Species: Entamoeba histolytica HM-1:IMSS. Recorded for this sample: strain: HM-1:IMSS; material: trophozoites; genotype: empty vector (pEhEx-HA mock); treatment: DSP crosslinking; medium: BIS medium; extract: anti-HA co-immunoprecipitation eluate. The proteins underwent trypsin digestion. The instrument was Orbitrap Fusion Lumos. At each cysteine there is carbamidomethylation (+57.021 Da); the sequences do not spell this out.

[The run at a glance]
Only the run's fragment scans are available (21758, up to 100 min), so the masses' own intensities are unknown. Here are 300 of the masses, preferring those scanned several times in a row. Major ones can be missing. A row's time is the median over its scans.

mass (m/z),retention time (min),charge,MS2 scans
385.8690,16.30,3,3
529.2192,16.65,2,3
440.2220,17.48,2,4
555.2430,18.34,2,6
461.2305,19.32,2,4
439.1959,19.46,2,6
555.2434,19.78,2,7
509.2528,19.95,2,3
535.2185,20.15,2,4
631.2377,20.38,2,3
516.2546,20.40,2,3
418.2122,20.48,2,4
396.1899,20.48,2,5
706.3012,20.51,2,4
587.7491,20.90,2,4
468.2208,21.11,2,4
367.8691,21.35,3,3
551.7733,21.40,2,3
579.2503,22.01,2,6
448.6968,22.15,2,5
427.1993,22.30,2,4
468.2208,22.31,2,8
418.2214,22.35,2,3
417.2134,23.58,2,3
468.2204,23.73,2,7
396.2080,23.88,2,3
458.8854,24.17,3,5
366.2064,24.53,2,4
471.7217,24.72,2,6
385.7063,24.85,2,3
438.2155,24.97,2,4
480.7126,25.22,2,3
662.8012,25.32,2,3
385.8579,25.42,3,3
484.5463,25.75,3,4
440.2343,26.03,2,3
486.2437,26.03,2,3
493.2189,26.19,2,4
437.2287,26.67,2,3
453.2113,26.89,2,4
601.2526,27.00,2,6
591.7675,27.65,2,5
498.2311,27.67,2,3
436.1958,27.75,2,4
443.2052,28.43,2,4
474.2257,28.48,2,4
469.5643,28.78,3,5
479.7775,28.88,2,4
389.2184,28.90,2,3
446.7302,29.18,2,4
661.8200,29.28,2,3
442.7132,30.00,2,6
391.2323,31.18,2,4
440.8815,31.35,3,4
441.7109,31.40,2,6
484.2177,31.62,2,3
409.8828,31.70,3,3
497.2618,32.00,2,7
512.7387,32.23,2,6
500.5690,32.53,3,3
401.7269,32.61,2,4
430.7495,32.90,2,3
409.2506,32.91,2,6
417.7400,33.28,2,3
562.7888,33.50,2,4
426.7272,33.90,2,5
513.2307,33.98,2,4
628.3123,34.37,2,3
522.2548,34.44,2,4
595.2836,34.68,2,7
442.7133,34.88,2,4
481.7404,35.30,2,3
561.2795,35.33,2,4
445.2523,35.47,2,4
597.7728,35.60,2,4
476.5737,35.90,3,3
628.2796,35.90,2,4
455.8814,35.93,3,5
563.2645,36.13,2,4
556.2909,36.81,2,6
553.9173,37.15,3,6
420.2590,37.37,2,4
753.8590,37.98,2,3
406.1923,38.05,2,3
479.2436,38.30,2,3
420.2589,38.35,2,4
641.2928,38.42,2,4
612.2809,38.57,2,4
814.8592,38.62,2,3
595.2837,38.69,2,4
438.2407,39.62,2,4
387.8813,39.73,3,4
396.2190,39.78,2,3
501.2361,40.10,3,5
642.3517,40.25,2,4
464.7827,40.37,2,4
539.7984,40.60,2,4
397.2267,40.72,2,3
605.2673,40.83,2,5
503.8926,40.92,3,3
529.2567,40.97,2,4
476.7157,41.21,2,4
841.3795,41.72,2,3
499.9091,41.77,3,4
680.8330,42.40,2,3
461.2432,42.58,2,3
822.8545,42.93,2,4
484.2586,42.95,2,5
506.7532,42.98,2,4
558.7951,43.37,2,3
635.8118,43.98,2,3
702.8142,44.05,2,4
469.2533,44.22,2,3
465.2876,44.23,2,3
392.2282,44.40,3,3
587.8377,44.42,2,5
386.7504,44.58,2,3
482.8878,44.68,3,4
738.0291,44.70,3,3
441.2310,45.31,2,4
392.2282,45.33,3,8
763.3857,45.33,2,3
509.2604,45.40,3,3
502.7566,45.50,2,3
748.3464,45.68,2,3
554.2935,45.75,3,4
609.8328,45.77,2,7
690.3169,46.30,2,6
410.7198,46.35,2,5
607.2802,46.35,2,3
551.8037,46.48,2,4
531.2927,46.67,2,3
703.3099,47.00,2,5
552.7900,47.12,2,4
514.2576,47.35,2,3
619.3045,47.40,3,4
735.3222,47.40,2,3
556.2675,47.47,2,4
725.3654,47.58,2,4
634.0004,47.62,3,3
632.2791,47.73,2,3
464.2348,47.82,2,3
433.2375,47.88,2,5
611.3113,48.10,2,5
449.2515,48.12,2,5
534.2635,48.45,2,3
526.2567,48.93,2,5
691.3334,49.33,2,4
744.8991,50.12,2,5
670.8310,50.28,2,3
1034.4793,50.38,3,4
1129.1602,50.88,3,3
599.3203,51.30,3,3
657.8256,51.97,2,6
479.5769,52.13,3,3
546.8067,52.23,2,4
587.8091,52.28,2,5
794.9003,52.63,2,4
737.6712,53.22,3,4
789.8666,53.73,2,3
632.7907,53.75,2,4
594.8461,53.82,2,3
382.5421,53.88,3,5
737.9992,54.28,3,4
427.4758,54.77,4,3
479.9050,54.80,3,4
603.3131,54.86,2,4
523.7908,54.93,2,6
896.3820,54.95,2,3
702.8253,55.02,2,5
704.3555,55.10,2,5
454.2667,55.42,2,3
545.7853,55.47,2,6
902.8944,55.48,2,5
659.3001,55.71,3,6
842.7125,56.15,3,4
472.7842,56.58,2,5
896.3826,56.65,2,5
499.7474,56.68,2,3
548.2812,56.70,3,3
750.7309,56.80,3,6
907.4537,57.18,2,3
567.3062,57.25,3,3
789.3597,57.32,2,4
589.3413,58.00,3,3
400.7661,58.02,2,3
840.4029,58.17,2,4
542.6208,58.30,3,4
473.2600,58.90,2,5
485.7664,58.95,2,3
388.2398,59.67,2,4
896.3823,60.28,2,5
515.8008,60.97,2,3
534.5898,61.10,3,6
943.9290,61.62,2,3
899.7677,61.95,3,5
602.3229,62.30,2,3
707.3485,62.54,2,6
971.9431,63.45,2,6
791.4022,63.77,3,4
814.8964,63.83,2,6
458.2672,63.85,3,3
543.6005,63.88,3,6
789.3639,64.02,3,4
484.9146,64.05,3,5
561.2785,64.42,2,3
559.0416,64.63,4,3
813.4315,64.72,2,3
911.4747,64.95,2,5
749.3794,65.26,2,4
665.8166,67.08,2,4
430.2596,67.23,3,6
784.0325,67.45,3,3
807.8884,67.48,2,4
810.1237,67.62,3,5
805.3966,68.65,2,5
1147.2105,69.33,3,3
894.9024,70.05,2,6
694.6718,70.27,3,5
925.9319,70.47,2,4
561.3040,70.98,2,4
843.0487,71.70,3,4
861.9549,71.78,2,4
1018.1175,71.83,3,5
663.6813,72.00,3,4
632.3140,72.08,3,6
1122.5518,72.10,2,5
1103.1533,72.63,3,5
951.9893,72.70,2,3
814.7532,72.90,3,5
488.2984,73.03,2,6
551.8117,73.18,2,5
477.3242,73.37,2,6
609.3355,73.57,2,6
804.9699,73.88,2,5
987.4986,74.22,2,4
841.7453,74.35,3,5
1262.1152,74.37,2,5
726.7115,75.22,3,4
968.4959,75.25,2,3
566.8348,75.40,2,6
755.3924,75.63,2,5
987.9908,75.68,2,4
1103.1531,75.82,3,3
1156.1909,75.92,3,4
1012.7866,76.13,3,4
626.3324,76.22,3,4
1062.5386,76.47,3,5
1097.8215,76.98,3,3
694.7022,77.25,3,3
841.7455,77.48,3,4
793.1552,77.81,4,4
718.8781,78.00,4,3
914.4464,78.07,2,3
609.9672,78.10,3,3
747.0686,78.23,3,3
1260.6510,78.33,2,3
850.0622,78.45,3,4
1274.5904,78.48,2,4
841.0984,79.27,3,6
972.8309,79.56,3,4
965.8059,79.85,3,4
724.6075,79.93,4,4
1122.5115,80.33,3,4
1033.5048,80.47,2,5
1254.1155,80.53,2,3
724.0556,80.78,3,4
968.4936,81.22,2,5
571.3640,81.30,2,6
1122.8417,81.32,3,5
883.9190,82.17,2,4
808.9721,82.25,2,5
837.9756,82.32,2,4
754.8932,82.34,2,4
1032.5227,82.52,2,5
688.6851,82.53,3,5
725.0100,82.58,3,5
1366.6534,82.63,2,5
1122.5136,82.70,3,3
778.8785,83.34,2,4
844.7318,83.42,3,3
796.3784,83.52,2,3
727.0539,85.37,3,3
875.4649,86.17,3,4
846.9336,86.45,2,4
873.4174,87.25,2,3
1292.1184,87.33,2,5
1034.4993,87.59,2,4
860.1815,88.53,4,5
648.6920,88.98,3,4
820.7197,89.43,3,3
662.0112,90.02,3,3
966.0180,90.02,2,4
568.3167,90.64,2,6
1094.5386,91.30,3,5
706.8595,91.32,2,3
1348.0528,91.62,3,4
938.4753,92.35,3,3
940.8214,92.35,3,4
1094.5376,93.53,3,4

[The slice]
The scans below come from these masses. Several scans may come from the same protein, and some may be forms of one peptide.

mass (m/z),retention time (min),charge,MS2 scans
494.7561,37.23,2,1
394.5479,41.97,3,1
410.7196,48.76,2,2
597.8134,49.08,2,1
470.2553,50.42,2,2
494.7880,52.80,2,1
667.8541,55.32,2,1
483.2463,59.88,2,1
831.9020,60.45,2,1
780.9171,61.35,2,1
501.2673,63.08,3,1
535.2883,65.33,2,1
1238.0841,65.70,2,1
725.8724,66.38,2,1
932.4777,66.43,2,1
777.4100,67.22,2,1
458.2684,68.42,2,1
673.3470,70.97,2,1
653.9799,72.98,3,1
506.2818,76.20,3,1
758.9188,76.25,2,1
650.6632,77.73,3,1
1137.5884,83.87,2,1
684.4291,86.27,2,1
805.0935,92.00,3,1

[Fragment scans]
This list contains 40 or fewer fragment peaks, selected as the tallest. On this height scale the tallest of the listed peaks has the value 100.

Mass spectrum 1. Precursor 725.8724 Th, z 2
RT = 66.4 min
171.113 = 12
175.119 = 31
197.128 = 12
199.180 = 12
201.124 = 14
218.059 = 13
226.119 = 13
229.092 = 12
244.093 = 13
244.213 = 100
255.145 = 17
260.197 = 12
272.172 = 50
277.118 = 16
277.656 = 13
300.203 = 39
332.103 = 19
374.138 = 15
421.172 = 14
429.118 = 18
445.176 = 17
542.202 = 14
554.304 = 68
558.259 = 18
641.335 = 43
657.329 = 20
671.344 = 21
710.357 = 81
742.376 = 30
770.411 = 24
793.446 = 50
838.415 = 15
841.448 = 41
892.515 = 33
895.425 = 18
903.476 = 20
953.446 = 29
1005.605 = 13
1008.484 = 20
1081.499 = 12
Fragment annotation: 218.059 -> b2; 260.197 -> y2; 332.103 -> b3; 429.118 -> b4-NH3; 542.202 -> b5-NH3; 793.446 -> y6; 892.515 -> y7; 1005.605 -> y8
First choice: CGNNLVYQELLK [firm]

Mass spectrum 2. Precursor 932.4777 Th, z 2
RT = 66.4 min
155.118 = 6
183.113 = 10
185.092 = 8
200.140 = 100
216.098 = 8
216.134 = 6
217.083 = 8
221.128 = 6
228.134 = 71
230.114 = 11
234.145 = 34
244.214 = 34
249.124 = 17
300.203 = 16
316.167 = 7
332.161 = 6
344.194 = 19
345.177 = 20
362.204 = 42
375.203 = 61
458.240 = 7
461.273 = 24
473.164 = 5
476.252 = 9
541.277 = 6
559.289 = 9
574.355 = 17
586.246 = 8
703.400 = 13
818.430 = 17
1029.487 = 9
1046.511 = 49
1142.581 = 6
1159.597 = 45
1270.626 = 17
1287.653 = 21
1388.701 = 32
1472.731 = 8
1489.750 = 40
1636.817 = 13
Fragment annotation: 200.140 -> a2; 216.098 -> int QS; 216.134 -> y2-H2O; 221.128 -> int FT-CO; 228.134 -> b2; 230.114 -> int TQ; 234.145 -> y2; 249.124 -> int FT; 344.194 -> y3-H2O; 345.177 -> y3-NH3; 362.204 -> y3; 375.203 -> b3; 458.240 -> b4-H2O; 461.273 -> y4; 473.164 -> int NNDE; 476.252 -> b4; 559.289 -> b5-H2O; 574.355 -> y5; 703.400 -> y6; 1159.597 -> y10; 1270.626 -> y11-NH3; 1287.653 -> y11; 1388.701 -> y12; 1472.731 -> y13-NH3; 1489.750 -> y13; 1636.817 -> y14
First choice: NLFTTQLNNDELVQSK [firm]

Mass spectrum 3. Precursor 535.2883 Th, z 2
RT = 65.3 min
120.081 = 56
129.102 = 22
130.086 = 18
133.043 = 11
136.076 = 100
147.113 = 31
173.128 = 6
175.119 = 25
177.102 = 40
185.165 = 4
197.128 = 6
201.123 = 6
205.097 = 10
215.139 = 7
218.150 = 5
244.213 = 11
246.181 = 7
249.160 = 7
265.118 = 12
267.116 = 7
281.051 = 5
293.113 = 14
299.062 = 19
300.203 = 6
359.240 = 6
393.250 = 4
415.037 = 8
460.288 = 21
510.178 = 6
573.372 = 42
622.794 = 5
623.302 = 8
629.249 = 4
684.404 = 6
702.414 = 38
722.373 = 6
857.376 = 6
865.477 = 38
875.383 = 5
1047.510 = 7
Fragment annotation: 120.081 -> imm F; 136.076 -> imm Y; 175.119 -> y1; 177.102 -> a2; 197.128 -> int LT-H2O; 205.097 -> b2; 215.139 -> int LT; 265.118 -> int YE-CO; 293.113 -> int YE; 359.240 -> y3; 460.288 -> y4; 573.372 -> y5; 684.404 -> y6-H2O; 702.414 -> y6; 865.477 -> y7
First choice: GFYELTLAR [firm]

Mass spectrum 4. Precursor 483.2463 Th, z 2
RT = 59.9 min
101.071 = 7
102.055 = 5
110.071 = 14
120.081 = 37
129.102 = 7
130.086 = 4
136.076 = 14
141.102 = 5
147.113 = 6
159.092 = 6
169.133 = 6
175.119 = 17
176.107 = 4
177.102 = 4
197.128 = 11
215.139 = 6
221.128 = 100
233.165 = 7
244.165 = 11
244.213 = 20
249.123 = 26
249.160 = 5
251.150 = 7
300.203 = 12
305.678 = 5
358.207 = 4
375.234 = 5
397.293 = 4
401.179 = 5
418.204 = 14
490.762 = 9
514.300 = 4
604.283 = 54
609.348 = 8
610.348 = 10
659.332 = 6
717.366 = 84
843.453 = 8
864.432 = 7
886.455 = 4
Fragment annotation: 102.055 -> imm E; 120.081 -> imm F; 159.092 -> imm W; 175.119 -> y1; 221.128 -> a2; 249.123 -> b2; 401.179 -> y3-NH3; 418.204 -> y3; 604.283 -> y4; 717.366 -> y5; 864.432 -> y6
First choice: TFLWNER [firm]

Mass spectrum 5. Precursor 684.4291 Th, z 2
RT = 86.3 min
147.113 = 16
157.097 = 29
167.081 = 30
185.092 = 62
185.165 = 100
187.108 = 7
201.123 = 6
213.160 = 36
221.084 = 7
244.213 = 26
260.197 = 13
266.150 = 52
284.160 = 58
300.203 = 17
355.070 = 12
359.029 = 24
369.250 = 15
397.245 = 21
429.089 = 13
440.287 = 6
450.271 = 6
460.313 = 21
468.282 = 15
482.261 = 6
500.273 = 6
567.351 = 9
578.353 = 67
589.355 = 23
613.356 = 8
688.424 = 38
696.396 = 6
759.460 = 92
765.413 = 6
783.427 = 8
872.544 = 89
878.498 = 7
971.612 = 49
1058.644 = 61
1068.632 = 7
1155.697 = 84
Fragment annotation: 147.113 -> y1; 157.097 -> int PS-CO; 167.081 -> int PS-H2O; 185.092 -> int PS; 185.165 -> a2; 187.108 -> int SV; 201.123 -> int SL; 213.160 -> b2; 260.197 -> y2; 266.150 -> int VPS-H2O; 284.160 -> int VPS; 369.250 -> a4; 397.245 -> b4; 460.313 -> y4; 468.282 -> int PSVLA; 567.351 -> int PSVLAV; 578.353 -> y11²⁺; 589.355 -> y5; 688.424 -> y6; 759.460 -> y7; 872.544 -> y8; 971.612 -> y9; 1058.644 -> y10; 1155.697 -> y11
First choice: IVPSVLAVESLLK [firm]

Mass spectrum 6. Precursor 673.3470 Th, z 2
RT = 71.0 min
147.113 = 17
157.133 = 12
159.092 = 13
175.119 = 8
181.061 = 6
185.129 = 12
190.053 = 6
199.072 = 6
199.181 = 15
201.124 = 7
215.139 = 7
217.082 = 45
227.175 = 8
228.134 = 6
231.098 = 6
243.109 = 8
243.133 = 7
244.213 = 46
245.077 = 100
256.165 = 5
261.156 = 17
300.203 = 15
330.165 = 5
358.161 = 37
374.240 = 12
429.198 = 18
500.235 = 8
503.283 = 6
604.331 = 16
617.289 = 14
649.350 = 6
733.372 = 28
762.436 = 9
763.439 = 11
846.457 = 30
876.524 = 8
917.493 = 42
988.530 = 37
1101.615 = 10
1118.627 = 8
Fragment annotation: 147.113 -> y1; 157.133 -> int LA-CO; 185.129 -> int LA; 215.139 -> int EL-CO; 217.082 -> a2; 228.134 -> int LN; 231.098 -> int ET; 243.133 -> int EL; 245.077 -> b2; 256.165 -> int LAA; 261.156 -> y2; 330.165 -> a3; 358.161 -> b3; 374.240 -> y3; 429.198 -> b4; 500.235 -> b5; 503.283 -> y4; 604.331 -> y5; 733.372 -> y6; 846.457 -> y7; 917.493 -> y8; 988.530 -> y9; 1101.615 -> y10
First choice: DELAAIETELNK [firm]

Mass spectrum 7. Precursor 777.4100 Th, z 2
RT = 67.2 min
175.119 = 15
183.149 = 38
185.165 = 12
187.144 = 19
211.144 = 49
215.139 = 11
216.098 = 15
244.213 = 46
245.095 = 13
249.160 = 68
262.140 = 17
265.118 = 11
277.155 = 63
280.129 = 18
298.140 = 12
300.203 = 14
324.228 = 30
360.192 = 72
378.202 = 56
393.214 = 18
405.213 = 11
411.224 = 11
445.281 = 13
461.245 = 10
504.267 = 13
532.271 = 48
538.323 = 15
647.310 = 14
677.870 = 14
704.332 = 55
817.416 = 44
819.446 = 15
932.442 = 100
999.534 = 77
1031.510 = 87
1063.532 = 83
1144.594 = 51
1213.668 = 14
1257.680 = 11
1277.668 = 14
Fragment annotation: 249.160 -> a2; 262.140 -> y2; 277.155 -> b2; 360.192 -> b3-H2O; 378.202 -> b3; 504.267 -> y4; 532.271 -> y9²⁺; 819.446 -> y7; 999.534 -> y9-CH4SO; 1063.532 -> y9; 1213.668 -> y11-CH4SO; 1277.668 -> y11
First choice: IYTLPM[Oxidation]TTILEDK [firm]

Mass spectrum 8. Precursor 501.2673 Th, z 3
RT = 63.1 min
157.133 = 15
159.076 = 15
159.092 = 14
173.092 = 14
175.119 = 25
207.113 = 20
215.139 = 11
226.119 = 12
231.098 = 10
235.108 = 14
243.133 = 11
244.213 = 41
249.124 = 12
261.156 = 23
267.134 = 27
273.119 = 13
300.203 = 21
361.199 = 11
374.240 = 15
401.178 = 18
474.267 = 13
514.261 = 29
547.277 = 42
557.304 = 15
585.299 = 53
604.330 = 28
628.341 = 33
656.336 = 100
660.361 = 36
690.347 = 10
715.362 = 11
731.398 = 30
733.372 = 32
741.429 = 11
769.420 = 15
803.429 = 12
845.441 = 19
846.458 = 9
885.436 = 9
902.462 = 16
Compared with scan 6, this peptide measures about 156.10 Da heavier. The peaks in common include scan 6's y2, y3, y5, y6 and y7. Shifted by that mass: that scan's b2 to 401.178 (b3 here), b3 to 514.261 (b4 here), b4 to 585.299 (b5 here), b5 to 656.336 (b6 here).
Fragment annotation: 215.139 -> int EL-CO; 231.098 -> int ET; 243.133 -> int EL; 249.124 -> b4-NH3²⁺; 261.156 -> y2; 374.240 -> y3; 401.178 -> b3; 514.261 -> b4; 557.304 -> a5; 585.299 -> b5; 604.330 -> y5; 628.341 -> a6; 656.336 -> b6; 715.362 -> y6-H2O; 733.372 -> y6; 741.429 -> a7; 769.420 -> b7; 846.458 -> y7
First choice: RDELAAIETELNK [firm]
Likely co-fragmented peptide: TGNALWWR, charge 2, m/z 502.26; its peaks: 159.076 -> b2; 175.119 -> y1; 273.119 -> b3; 361.199 -> y2; 547.277 -> y3; 660.361 -> y4; 731.398 -> y5; 845.441 -> y6; 902.462 -> y7

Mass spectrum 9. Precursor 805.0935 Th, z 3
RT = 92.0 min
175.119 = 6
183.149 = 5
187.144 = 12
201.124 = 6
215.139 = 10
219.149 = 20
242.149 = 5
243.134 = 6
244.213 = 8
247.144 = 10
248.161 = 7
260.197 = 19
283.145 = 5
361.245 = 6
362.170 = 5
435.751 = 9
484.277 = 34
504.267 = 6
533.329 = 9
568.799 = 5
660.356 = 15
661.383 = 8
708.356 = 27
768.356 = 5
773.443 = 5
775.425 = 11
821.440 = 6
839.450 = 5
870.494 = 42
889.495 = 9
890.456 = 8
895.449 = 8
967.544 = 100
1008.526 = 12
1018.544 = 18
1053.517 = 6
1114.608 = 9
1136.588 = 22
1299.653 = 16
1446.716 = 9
Fragment annotation: 219.149 -> a2; 242.149 -> int LQ; 247.144 -> b2; 260.197 -> y2; 362.170 -> b3; 435.751 -> y8²⁺; 484.277 -> y9²⁺; 504.267 -> y4; 568.799 -> b9²⁺; 660.356 -> y6; 773.443 -> y7; 775.425 -> int PLHWLQ; 870.494 -> y8; 895.449 -> b7; 967.544 -> y9; 1008.526 -> b8; 1114.608 -> y10; 1136.588 -> b9; 1299.653 -> b10; 1446.716 -> b11
First choice: FVDPLHWLQYFPPLGVEDLK [firm]
Likely co-fragmented peptide: LTDPIM[Oxidation]TTYETLEDLQTALTK, charge 3, m/z 805.07; its peaks: 215.139 -> b2; 248.161 -> y2; 361.245 -> y3; 533.329 -> y5; 661.383 -> y6; 889.495 -> y8; 1018.544 -> y9

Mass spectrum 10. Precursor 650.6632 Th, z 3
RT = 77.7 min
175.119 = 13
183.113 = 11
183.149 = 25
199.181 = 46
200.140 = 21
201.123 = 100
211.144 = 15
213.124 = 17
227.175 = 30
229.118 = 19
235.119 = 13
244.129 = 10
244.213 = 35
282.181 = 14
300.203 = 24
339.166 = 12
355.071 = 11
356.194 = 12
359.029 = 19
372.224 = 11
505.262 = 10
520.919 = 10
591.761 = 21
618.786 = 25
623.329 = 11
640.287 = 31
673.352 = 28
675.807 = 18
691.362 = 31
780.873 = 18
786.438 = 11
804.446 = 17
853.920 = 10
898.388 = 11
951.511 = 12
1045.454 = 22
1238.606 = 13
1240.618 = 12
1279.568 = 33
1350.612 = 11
Fragment annotation: 175.119 -> y1; 199.181 -> a2; 227.175 -> b2; 282.181 -> int PIA; 372.224 -> b3-H2O; 520.919 -> y12³⁺; 591.761 -> y8²⁺; 623.329 -> y4; 640.287 -> y9²⁺; 675.807 -> y10²⁺; 780.873 -> y12²⁺; 898.388 -> y6; 1045.454 -> y7; 1279.568 -> y9; 1350.612 -> y10
First choice: LLYPIAPHFCDYVWR [firm]

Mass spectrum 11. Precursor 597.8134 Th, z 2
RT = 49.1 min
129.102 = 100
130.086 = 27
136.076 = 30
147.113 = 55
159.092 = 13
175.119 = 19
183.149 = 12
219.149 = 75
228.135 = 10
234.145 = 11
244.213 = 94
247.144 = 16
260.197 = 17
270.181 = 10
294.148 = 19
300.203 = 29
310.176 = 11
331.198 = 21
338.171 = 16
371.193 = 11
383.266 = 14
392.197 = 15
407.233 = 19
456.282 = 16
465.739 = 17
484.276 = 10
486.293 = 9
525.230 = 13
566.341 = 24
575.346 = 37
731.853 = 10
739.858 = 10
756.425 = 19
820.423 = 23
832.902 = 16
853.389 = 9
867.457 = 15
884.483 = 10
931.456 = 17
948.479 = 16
Fragment annotation: 129.102 -> y1-H2O; 130.086 -> y1-NH3; 147.113 -> y1; 219.149 -> a2; 247.144 -> b2; 294.148 -> y2; 407.233 -> y3; 465.739 -> y8-H2O²⁺; 756.425 -> y7-CH4SO; 820.423 -> y7; 884.483 -> y8-CH4SO; 931.456 -> y8-NH3; 948.479 -> y8
First choice: FVQGENILM[Oxidation]K [firm]

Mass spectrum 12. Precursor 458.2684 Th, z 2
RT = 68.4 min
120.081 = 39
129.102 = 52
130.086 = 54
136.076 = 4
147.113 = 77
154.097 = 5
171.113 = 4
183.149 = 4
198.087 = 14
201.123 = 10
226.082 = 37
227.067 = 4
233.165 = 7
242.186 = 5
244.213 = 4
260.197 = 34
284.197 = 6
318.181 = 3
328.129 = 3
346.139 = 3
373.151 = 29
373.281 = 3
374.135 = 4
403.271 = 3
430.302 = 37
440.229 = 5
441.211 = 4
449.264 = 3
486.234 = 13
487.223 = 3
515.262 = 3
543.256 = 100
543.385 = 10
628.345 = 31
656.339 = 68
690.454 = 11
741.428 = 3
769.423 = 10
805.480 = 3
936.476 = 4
Fragment annotation: 129.102 -> y1-H2O; 130.086 -> y1-NH3; 147.113 -> y1; 242.186 -> y2-H2O; 260.197 -> y2; 373.281 -> y3; 449.264 -> precursor-H2O²⁺; 543.256 -> b4; 628.345 -> a5; 656.339 -> b5; 741.428 -> a6; 769.423 -> b6
First choice: QREEILK [tentative]

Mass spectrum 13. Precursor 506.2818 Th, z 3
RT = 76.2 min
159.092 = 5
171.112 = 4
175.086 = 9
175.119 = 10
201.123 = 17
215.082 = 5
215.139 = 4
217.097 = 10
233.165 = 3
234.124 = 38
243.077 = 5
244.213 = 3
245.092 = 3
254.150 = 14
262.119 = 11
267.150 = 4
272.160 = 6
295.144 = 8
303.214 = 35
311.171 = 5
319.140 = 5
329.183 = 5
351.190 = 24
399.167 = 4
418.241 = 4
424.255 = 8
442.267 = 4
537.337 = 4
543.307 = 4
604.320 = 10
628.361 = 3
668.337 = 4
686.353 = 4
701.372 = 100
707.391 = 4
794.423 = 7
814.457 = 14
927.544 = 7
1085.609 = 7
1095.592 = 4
Fragment annotation: 159.092 -> imm W; 171.112 -> int GL; 175.119 -> y1; 215.139 -> int TL; 234.124 -> a2; 245.092 -> b2-NH3; 254.150 -> int LGT-H2O; 262.119 -> b2; 272.160 -> int LGT; 303.214 -> y2; 319.140 -> b3; 329.183 -> int GLGT; 351.190 -> y5²⁺; 399.167 -> int PWD; 418.241 -> y3; 543.307 -> y9²⁺; 604.320 -> y4; 628.361 -> y11²⁺; 686.353 -> b7-NH3; 701.372 -> y5; 814.457 -> y6; 927.544 -> y7; 1085.609 -> y9
First choice: NFGLGTLIPWDKR [firm]

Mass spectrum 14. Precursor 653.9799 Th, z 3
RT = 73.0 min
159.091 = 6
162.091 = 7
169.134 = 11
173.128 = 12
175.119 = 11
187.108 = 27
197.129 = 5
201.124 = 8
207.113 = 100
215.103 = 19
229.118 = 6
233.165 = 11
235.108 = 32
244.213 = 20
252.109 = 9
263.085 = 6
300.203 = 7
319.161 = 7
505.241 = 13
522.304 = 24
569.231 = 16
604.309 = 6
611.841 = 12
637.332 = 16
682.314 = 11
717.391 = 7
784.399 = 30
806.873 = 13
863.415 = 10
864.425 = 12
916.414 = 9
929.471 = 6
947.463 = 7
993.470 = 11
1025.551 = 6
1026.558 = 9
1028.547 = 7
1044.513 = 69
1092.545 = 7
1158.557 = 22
Fragment annotation: 175.119 -> y1; 207.113 -> a2; 235.108 -> b2; 252.109 -> int HN; 522.304 -> y4; 637.332 -> y5; 784.399 -> y6; 806.873 -> y13²⁺; 863.415 -> y14²⁺; 916.414 -> b8; 947.463 -> y7; 1044.513 -> y8; 1158.557 -> y9
First choice: SFITTDHNPYFDSFIR [firm]

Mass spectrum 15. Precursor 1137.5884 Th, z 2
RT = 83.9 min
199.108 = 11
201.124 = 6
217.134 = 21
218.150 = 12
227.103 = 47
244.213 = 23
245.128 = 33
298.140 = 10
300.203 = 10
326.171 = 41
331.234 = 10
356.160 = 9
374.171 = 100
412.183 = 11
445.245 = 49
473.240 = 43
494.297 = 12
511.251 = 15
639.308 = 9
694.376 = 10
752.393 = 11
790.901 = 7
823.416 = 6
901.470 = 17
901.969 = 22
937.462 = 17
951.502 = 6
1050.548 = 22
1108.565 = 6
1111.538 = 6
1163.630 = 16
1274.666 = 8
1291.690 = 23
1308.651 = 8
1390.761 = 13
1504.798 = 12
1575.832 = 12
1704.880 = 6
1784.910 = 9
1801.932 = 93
Fragment annotation: 199.108 -> int PE-CO; 201.124 -> y2-NH3; 217.134 -> a2; 218.150 -> y2; 227.103 -> int PE; 245.128 -> b2; 298.140 -> int PEA; 326.171 -> int PEV; 331.234 -> y3; 356.160 -> b3-H2O; 374.171 -> b3; 412.183 -> int PEAN; 445.245 -> a4; 473.240 -> b4; 494.297 -> y4; 511.251 -> int PEANV; 639.308 -> int PEANVQ; 694.376 -> y6; 823.416 -> y7; 901.470 -> y16²⁺; 901.969 -> y16²⁺ isotope; 937.462 -> y8; 1050.548 -> y9; 1111.538 -> b10; 1163.630 -> y10; 1274.666 -> y11-NH3; 1291.690 -> y11; 1390.761 -> y12; 1504.798 -> y13; 1575.832 -> y14; 1704.880 -> y15; 1784.910 -> y16-NH3; 1801.932 -> y16
First choice: FPEVPEANVQILNEAEYLAK [firm]

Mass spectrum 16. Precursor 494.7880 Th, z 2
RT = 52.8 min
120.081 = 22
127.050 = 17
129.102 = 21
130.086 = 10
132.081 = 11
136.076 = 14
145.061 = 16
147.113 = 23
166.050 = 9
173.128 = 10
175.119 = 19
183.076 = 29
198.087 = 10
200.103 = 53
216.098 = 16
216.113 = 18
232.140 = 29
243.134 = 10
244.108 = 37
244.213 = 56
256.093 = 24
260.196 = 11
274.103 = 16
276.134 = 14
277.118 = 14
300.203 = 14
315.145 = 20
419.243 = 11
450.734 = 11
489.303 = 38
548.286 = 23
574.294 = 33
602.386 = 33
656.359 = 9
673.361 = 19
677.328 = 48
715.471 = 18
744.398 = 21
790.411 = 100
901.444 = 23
Fragment annotation: 127.050 -> b2-H2O; 129.102 -> y1-H2O; 130.086 -> y1-NH3; 145.061 -> b2; 147.113 -> y1; 256.093 -> b3-H2O; 260.196 -> y2; 274.103 -> b3; 489.303 -> y5; 602.386 -> y6; 715.471 -> y7
First choice: GSELLGTALK [firm]
Likely co-fragmented peptide: AQLEELMR, charge 2, m/z 495.26; its peaks: 175.119 -> y1; 200.103 -> b2; 419.243 -> y3; 548.286 -> y4; 677.328 -> y5; 790.411 -> y6

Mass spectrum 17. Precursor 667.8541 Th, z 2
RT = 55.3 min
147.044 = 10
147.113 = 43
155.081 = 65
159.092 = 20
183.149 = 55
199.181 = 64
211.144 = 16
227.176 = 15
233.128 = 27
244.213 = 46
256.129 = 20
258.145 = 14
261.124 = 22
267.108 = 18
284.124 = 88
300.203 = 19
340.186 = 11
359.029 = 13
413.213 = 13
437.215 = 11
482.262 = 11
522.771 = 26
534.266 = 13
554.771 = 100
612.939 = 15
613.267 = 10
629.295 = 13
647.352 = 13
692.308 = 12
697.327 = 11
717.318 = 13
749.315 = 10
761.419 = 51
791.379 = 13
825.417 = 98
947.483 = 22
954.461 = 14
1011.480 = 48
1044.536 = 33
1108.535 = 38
Fragment annotation: 147.113 -> y1; 199.181 -> a2; 227.176 -> b2; 284.124 -> int PGE; 413.213 -> y7²⁺; 482.262 -> y4; 522.771 -> y10-CH4SO²⁺; 554.771 -> y10²⁺; 629.295 -> y5; 761.419 -> y7-CH4SO; 825.417 -> y7; 947.483 -> y9-CH4SO; 954.461 -> y8; 1011.480 -> y9; 1044.536 -> y10-CH4SO; 1108.535 -> y10
First choice: LIPGEPVM[Oxidation]TSFK [firm]

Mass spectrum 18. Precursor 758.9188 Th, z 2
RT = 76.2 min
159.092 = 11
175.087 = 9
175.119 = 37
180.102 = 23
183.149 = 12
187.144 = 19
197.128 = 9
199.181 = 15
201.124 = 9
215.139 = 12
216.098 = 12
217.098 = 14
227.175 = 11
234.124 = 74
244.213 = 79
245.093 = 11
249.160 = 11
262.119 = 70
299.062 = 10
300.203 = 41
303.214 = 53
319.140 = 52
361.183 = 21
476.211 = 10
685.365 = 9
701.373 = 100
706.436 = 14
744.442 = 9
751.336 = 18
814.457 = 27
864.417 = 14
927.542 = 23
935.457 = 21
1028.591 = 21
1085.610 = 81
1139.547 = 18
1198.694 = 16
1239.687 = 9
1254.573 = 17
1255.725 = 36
The same neutral mass as scan 13, in a different charge state and at about the same time. The peaks in common include that scan's b2, b3, y1, y2, y5, y6, y7 and y9.
Fragment annotation: 159.092 -> imm W; 175.119 -> y1; 187.144 -> int TL-CO; 197.128 -> int TL-H2O; 199.181 -> int LI-CO; 215.139 -> int TL; 227.175 -> int LI; 234.124 -> a2; 245.093 -> b2-NH3; 262.119 -> b2; 303.214 -> y2; 319.140 -> b3; 685.365 -> b7-H2O; 701.373 -> y5; 814.457 -> y6; 927.542 -> y7; 1028.591 -> y8; 1085.610 -> y9; 1198.694 -> y10; 1255.725 -> y11
First choice: NFGLGTLIPWDKR [firm]

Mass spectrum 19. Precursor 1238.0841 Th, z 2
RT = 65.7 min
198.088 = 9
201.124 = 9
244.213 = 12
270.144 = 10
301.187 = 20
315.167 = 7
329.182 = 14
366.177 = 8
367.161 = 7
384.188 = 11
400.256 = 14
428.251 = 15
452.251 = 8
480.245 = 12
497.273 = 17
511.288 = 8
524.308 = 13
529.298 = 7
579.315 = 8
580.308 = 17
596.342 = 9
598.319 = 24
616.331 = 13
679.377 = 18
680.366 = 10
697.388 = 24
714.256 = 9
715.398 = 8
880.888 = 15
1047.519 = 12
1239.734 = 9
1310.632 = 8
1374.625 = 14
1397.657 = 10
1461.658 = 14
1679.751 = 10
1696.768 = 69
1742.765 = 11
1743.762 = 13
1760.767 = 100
Fragment annotation: 198.088 -> b3-H2O; 201.124 -> int VT; 301.187 -> a4; 329.182 -> b4; 400.256 -> a5; 428.251 -> b5; 511.288 -> b6-H2O; 524.308 -> y4; 529.298 -> b6; 598.319 -> b7-H2O; 616.331 -> b7; 697.388 -> b8-H2O; 715.398 -> b8; 880.888 -> y15²⁺; 1047.519 -> y8; 1310.632 -> y11-CH4SO; 1374.625 -> y11; 1397.657 -> y12-CH4SO; 1461.658 -> y12; 1696.768 -> y15-CH4SO; 1742.765 -> y15-H2O; 1743.762 -> y15-H2O isotope; 1760.767 -> y15
First choice: GTGIVTSVPSDSPDDYM[Oxidation]NVYTLK [good]

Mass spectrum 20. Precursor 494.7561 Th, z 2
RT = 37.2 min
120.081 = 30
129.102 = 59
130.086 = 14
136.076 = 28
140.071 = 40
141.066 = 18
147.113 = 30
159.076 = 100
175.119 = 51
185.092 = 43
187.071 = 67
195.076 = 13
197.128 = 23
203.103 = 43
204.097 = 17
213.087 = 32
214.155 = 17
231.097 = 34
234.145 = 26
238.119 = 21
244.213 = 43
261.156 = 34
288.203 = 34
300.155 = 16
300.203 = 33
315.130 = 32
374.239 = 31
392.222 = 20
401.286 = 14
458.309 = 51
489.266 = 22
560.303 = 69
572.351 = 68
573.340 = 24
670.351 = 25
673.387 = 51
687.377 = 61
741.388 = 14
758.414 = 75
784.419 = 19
Fragment annotation: 175.119 -> y1; 203.103 -> a2; 213.087 -> b2-H2O; 231.097 -> b2; 288.203 -> y2; 401.286 -> y3; 458.309 -> y4; 572.351 -> y5; 670.351 -> y6-NH3; 687.377 -> y6; 741.388 -> y7-NH3; 758.414 -> y7
First choice: ETADNGLLR [firm]

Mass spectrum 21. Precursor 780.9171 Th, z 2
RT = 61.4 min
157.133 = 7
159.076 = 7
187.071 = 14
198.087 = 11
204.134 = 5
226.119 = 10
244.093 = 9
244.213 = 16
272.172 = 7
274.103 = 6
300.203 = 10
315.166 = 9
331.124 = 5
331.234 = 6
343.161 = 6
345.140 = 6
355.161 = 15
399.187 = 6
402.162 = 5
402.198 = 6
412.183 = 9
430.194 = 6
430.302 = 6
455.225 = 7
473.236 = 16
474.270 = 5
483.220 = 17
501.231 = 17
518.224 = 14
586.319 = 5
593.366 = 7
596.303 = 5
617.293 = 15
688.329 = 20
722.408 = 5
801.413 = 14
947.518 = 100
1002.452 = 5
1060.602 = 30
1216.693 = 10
Fragment annotation: 159.076 -> b2; 187.071 -> int GE; 198.087 -> b3-H2O; 226.119 -> int PQ; 244.093 -> int GEG; 274.103 -> int SGE; 331.124 -> int SGEG; 331.234 -> y3; 343.161 -> int GEGV; 345.140 -> b4; 355.161 -> int PQE; 402.162 -> b5; 430.302 -> y4; 473.236 -> a6; 483.220 -> b6-H2O; 501.231 -> b6; 518.224 -> int PQEY; 593.366 -> y5; 596.303 -> b7-H2O; 617.293 -> int PQEYV; 688.329 -> int PQEYVA; 722.408 -> y6; 947.518 -> y8; 1060.602 -> y9; 1216.693 -> y11
First choice: ASGEGVIPQEYVAIK [firm]

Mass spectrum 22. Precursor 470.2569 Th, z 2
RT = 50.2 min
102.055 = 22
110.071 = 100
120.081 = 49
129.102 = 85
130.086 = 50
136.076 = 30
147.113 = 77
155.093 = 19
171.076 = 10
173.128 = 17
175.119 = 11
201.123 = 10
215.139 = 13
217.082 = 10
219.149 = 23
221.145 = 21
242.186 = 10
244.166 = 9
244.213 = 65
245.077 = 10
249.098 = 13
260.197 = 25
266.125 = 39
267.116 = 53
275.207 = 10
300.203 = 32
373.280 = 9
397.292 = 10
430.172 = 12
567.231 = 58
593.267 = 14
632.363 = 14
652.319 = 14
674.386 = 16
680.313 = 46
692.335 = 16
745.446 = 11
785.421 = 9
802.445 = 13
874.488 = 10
Fragment annotation: 110.071 -> imm H; 129.102 -> y1-H2O; 130.086 -> y1-NH3; 147.113 -> y1; 242.186 -> y2-H2O; 249.098 -> b2-NH3; 260.197 -> y2; 266.125 -> b2; 373.280 -> y3; 430.172 -> int QWD; 567.231 -> b4; 652.319 -> a5; 674.386 -> y5; 680.313 -> b5; 785.421 -> y6-NH3; 802.445 -> y6
First choice: HQWDILK [firm]

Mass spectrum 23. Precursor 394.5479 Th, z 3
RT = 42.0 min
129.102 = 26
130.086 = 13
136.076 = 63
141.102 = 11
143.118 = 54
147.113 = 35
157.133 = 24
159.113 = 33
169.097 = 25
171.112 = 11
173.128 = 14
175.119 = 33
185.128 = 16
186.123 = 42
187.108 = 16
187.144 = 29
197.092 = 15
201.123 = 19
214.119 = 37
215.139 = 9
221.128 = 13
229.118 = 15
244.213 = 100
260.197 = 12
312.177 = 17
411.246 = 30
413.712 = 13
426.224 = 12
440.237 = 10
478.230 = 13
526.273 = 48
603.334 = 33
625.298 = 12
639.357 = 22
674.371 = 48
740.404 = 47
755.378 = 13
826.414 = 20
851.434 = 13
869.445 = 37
Fragment annotation: 175.119 -> y1; 186.123 -> a2; 197.092 -> b2-NH3; 214.119 -> b2; 312.177 -> y2; 411.246 -> y3; 426.224 -> y7-H2O²⁺; 526.273 -> y4; 639.357 -> y5; 740.404 -> y6; 851.434 -> y7-H2O; 869.445 -> y7
First choice: VNVETLDVHR [firm]

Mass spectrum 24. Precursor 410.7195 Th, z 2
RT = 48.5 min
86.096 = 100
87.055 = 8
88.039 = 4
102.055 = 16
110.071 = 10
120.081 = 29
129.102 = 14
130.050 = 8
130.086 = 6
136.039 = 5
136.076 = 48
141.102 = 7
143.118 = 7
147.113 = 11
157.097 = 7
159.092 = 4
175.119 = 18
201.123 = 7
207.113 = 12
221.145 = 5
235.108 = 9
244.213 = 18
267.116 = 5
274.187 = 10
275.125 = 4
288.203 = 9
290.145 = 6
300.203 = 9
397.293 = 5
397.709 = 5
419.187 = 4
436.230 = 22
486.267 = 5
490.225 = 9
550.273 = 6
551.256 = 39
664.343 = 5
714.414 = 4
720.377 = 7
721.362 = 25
Fragment annotation: no ion series assigned
First choice: none found

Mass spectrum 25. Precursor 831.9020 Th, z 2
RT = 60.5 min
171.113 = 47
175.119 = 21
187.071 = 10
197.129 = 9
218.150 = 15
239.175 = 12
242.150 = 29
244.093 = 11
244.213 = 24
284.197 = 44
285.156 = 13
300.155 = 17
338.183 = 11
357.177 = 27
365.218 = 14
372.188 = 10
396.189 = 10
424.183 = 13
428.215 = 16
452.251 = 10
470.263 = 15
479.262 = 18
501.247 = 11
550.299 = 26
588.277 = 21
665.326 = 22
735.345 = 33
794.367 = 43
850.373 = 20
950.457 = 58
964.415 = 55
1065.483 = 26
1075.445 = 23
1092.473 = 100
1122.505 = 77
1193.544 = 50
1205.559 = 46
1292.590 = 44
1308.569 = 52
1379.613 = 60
Fragment annotation: 171.113 -> b2; 187.071 -> int AD; 218.150 -> y2; 242.150 -> int GLA; 244.093 -> int DAG; 284.197 -> b3; 300.155 -> int LAD; 357.177 -> int GLAD; 365.218 -> y3; 452.251 -> b5-H2O; 470.263 -> b5; 479.262 -> y4; 550.299 -> y5; 665.326 -> y6; 794.367 -> y7; 950.457 -> y9; 1065.483 -> y10; 1122.505 -> y11; 1193.544 -> y12; 1308.569 -> y13; 1379.613 -> y14
First choice: IGLADAGDGVEDANFAK [firm]
Likely co-fragmented peptide: LGNSSIQNDFSYYR, charge 2, m/z 832.39; its peaks: 175.119 -> y1; 285.156 -> b3; 338.183 -> y2; 372.188 -> b4; 501.247 -> y3; 588.277 -> y4; 735.345 -> y5; 850.373 -> y6; 964.415 -> y7; 1092.473 -> y8; 1205.559 -> y9; 1292.590 -> y10

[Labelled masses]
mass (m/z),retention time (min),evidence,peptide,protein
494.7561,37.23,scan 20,ETADNGLLR,leucine--tRNA ligase (C4M6P0)
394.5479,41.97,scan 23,VNVETLDVHR,leucine--tRNA ligase (C4M6P0)
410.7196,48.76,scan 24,unlabelled,-
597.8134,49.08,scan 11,FVQGENILM[Oxidation]K,MIF4G domain-containing protein (C4M0E0)
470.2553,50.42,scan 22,HQWDILK,leucine--tRNA ligase (C4M6P0)
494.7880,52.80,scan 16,GSELLGTALK,leucine--tRNA ligase (C4M6P0)
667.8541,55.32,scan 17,LIPGEPVM[Oxidation]TSFK,leucine--tRNA ligase (C4M6P0)
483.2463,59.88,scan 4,TFLWNER,leucine--tRNA ligase (C4M6P0)
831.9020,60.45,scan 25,IGLADAGDGVEDANFAK,leucine--tRNA ligase (C4M6P0)
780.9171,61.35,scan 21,ASGEGVIPQEYVAIK,leucine--tRNA ligase (C4M6P0)
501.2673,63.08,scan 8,RDELAAIETELNK,leucine--tRNA ligase (C4M6P0)
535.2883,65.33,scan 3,GFYELTLAR,leucine--tRNA ligase (C4M6P0)
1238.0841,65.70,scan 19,GTGIVTSVPSDSPDDYM[Oxidation]NVYTLK,leucine--tRNA ligase (C4M6P0)
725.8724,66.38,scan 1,CGNNLVYQELLK,leucine--tRNA ligase (C4M6P0)
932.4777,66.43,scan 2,NLFTTQLNNDELVQSK,MIF4G domain-containing protein (C4M0E0)
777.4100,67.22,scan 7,IYTLPM[Oxidation]TTILEDK,leucine--tRNA ligase (C4M6P0)
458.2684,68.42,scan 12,QREEILK (only a guess),"DH domain-containing protein (C4LXA9), if the peptide is right"
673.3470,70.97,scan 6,DELAAIETELNK,leucine--tRNA ligase (C4M6P0)
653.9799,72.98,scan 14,SFITTDHNPYFDSFIR,leucine--tRNA ligase (C4M6P0)
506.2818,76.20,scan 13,NFGLGTLIPWDKR,leucine--tRNA ligase (C4M6P0)
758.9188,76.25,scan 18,NFGLGTLIPWDKR,leucine--tRNA ligase (C4M6P0)
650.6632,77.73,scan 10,LLYPIAPHFCDYVWR,leucine--tRNA ligase (C4M6P0)
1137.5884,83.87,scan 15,FPEVPEANVQILNEAEYLAK,leucine--tRNA ligase (C4M6P0)
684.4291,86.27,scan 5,IVPSVLAVESLLK,MIF4G domain-containing protein (C4M0E0)
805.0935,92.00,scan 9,FVDPLHWLQYFPPLGVEDLK,leucine--tRNA ligase (C4M6P0)

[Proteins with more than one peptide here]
- Scans 1, 3, 4, 6, 7, 8, 9, 10, 13, 14, 15, 16, 17, 18, 19, 20, 21, 22, 23 and 25: 19 peptides of leucine--tRNA ligase (EHI_161970, C4M6P0). These scans cover residues 20-32, 137-146, 159-165, 177-196, 207-222, 257-271, 335-346, 362-371, 380-415, 584-596, 746-771, 831-839, 868-882, 889-915 and 1061-1072 of its 1072 residues.
- Scans 2, 5 and 11: 3 peptides of MIF4G domain-containing protein (EHI_006550, C4M0E0). These scans cover residues 183-198, 211-223 and 266-275 of its 729 residues.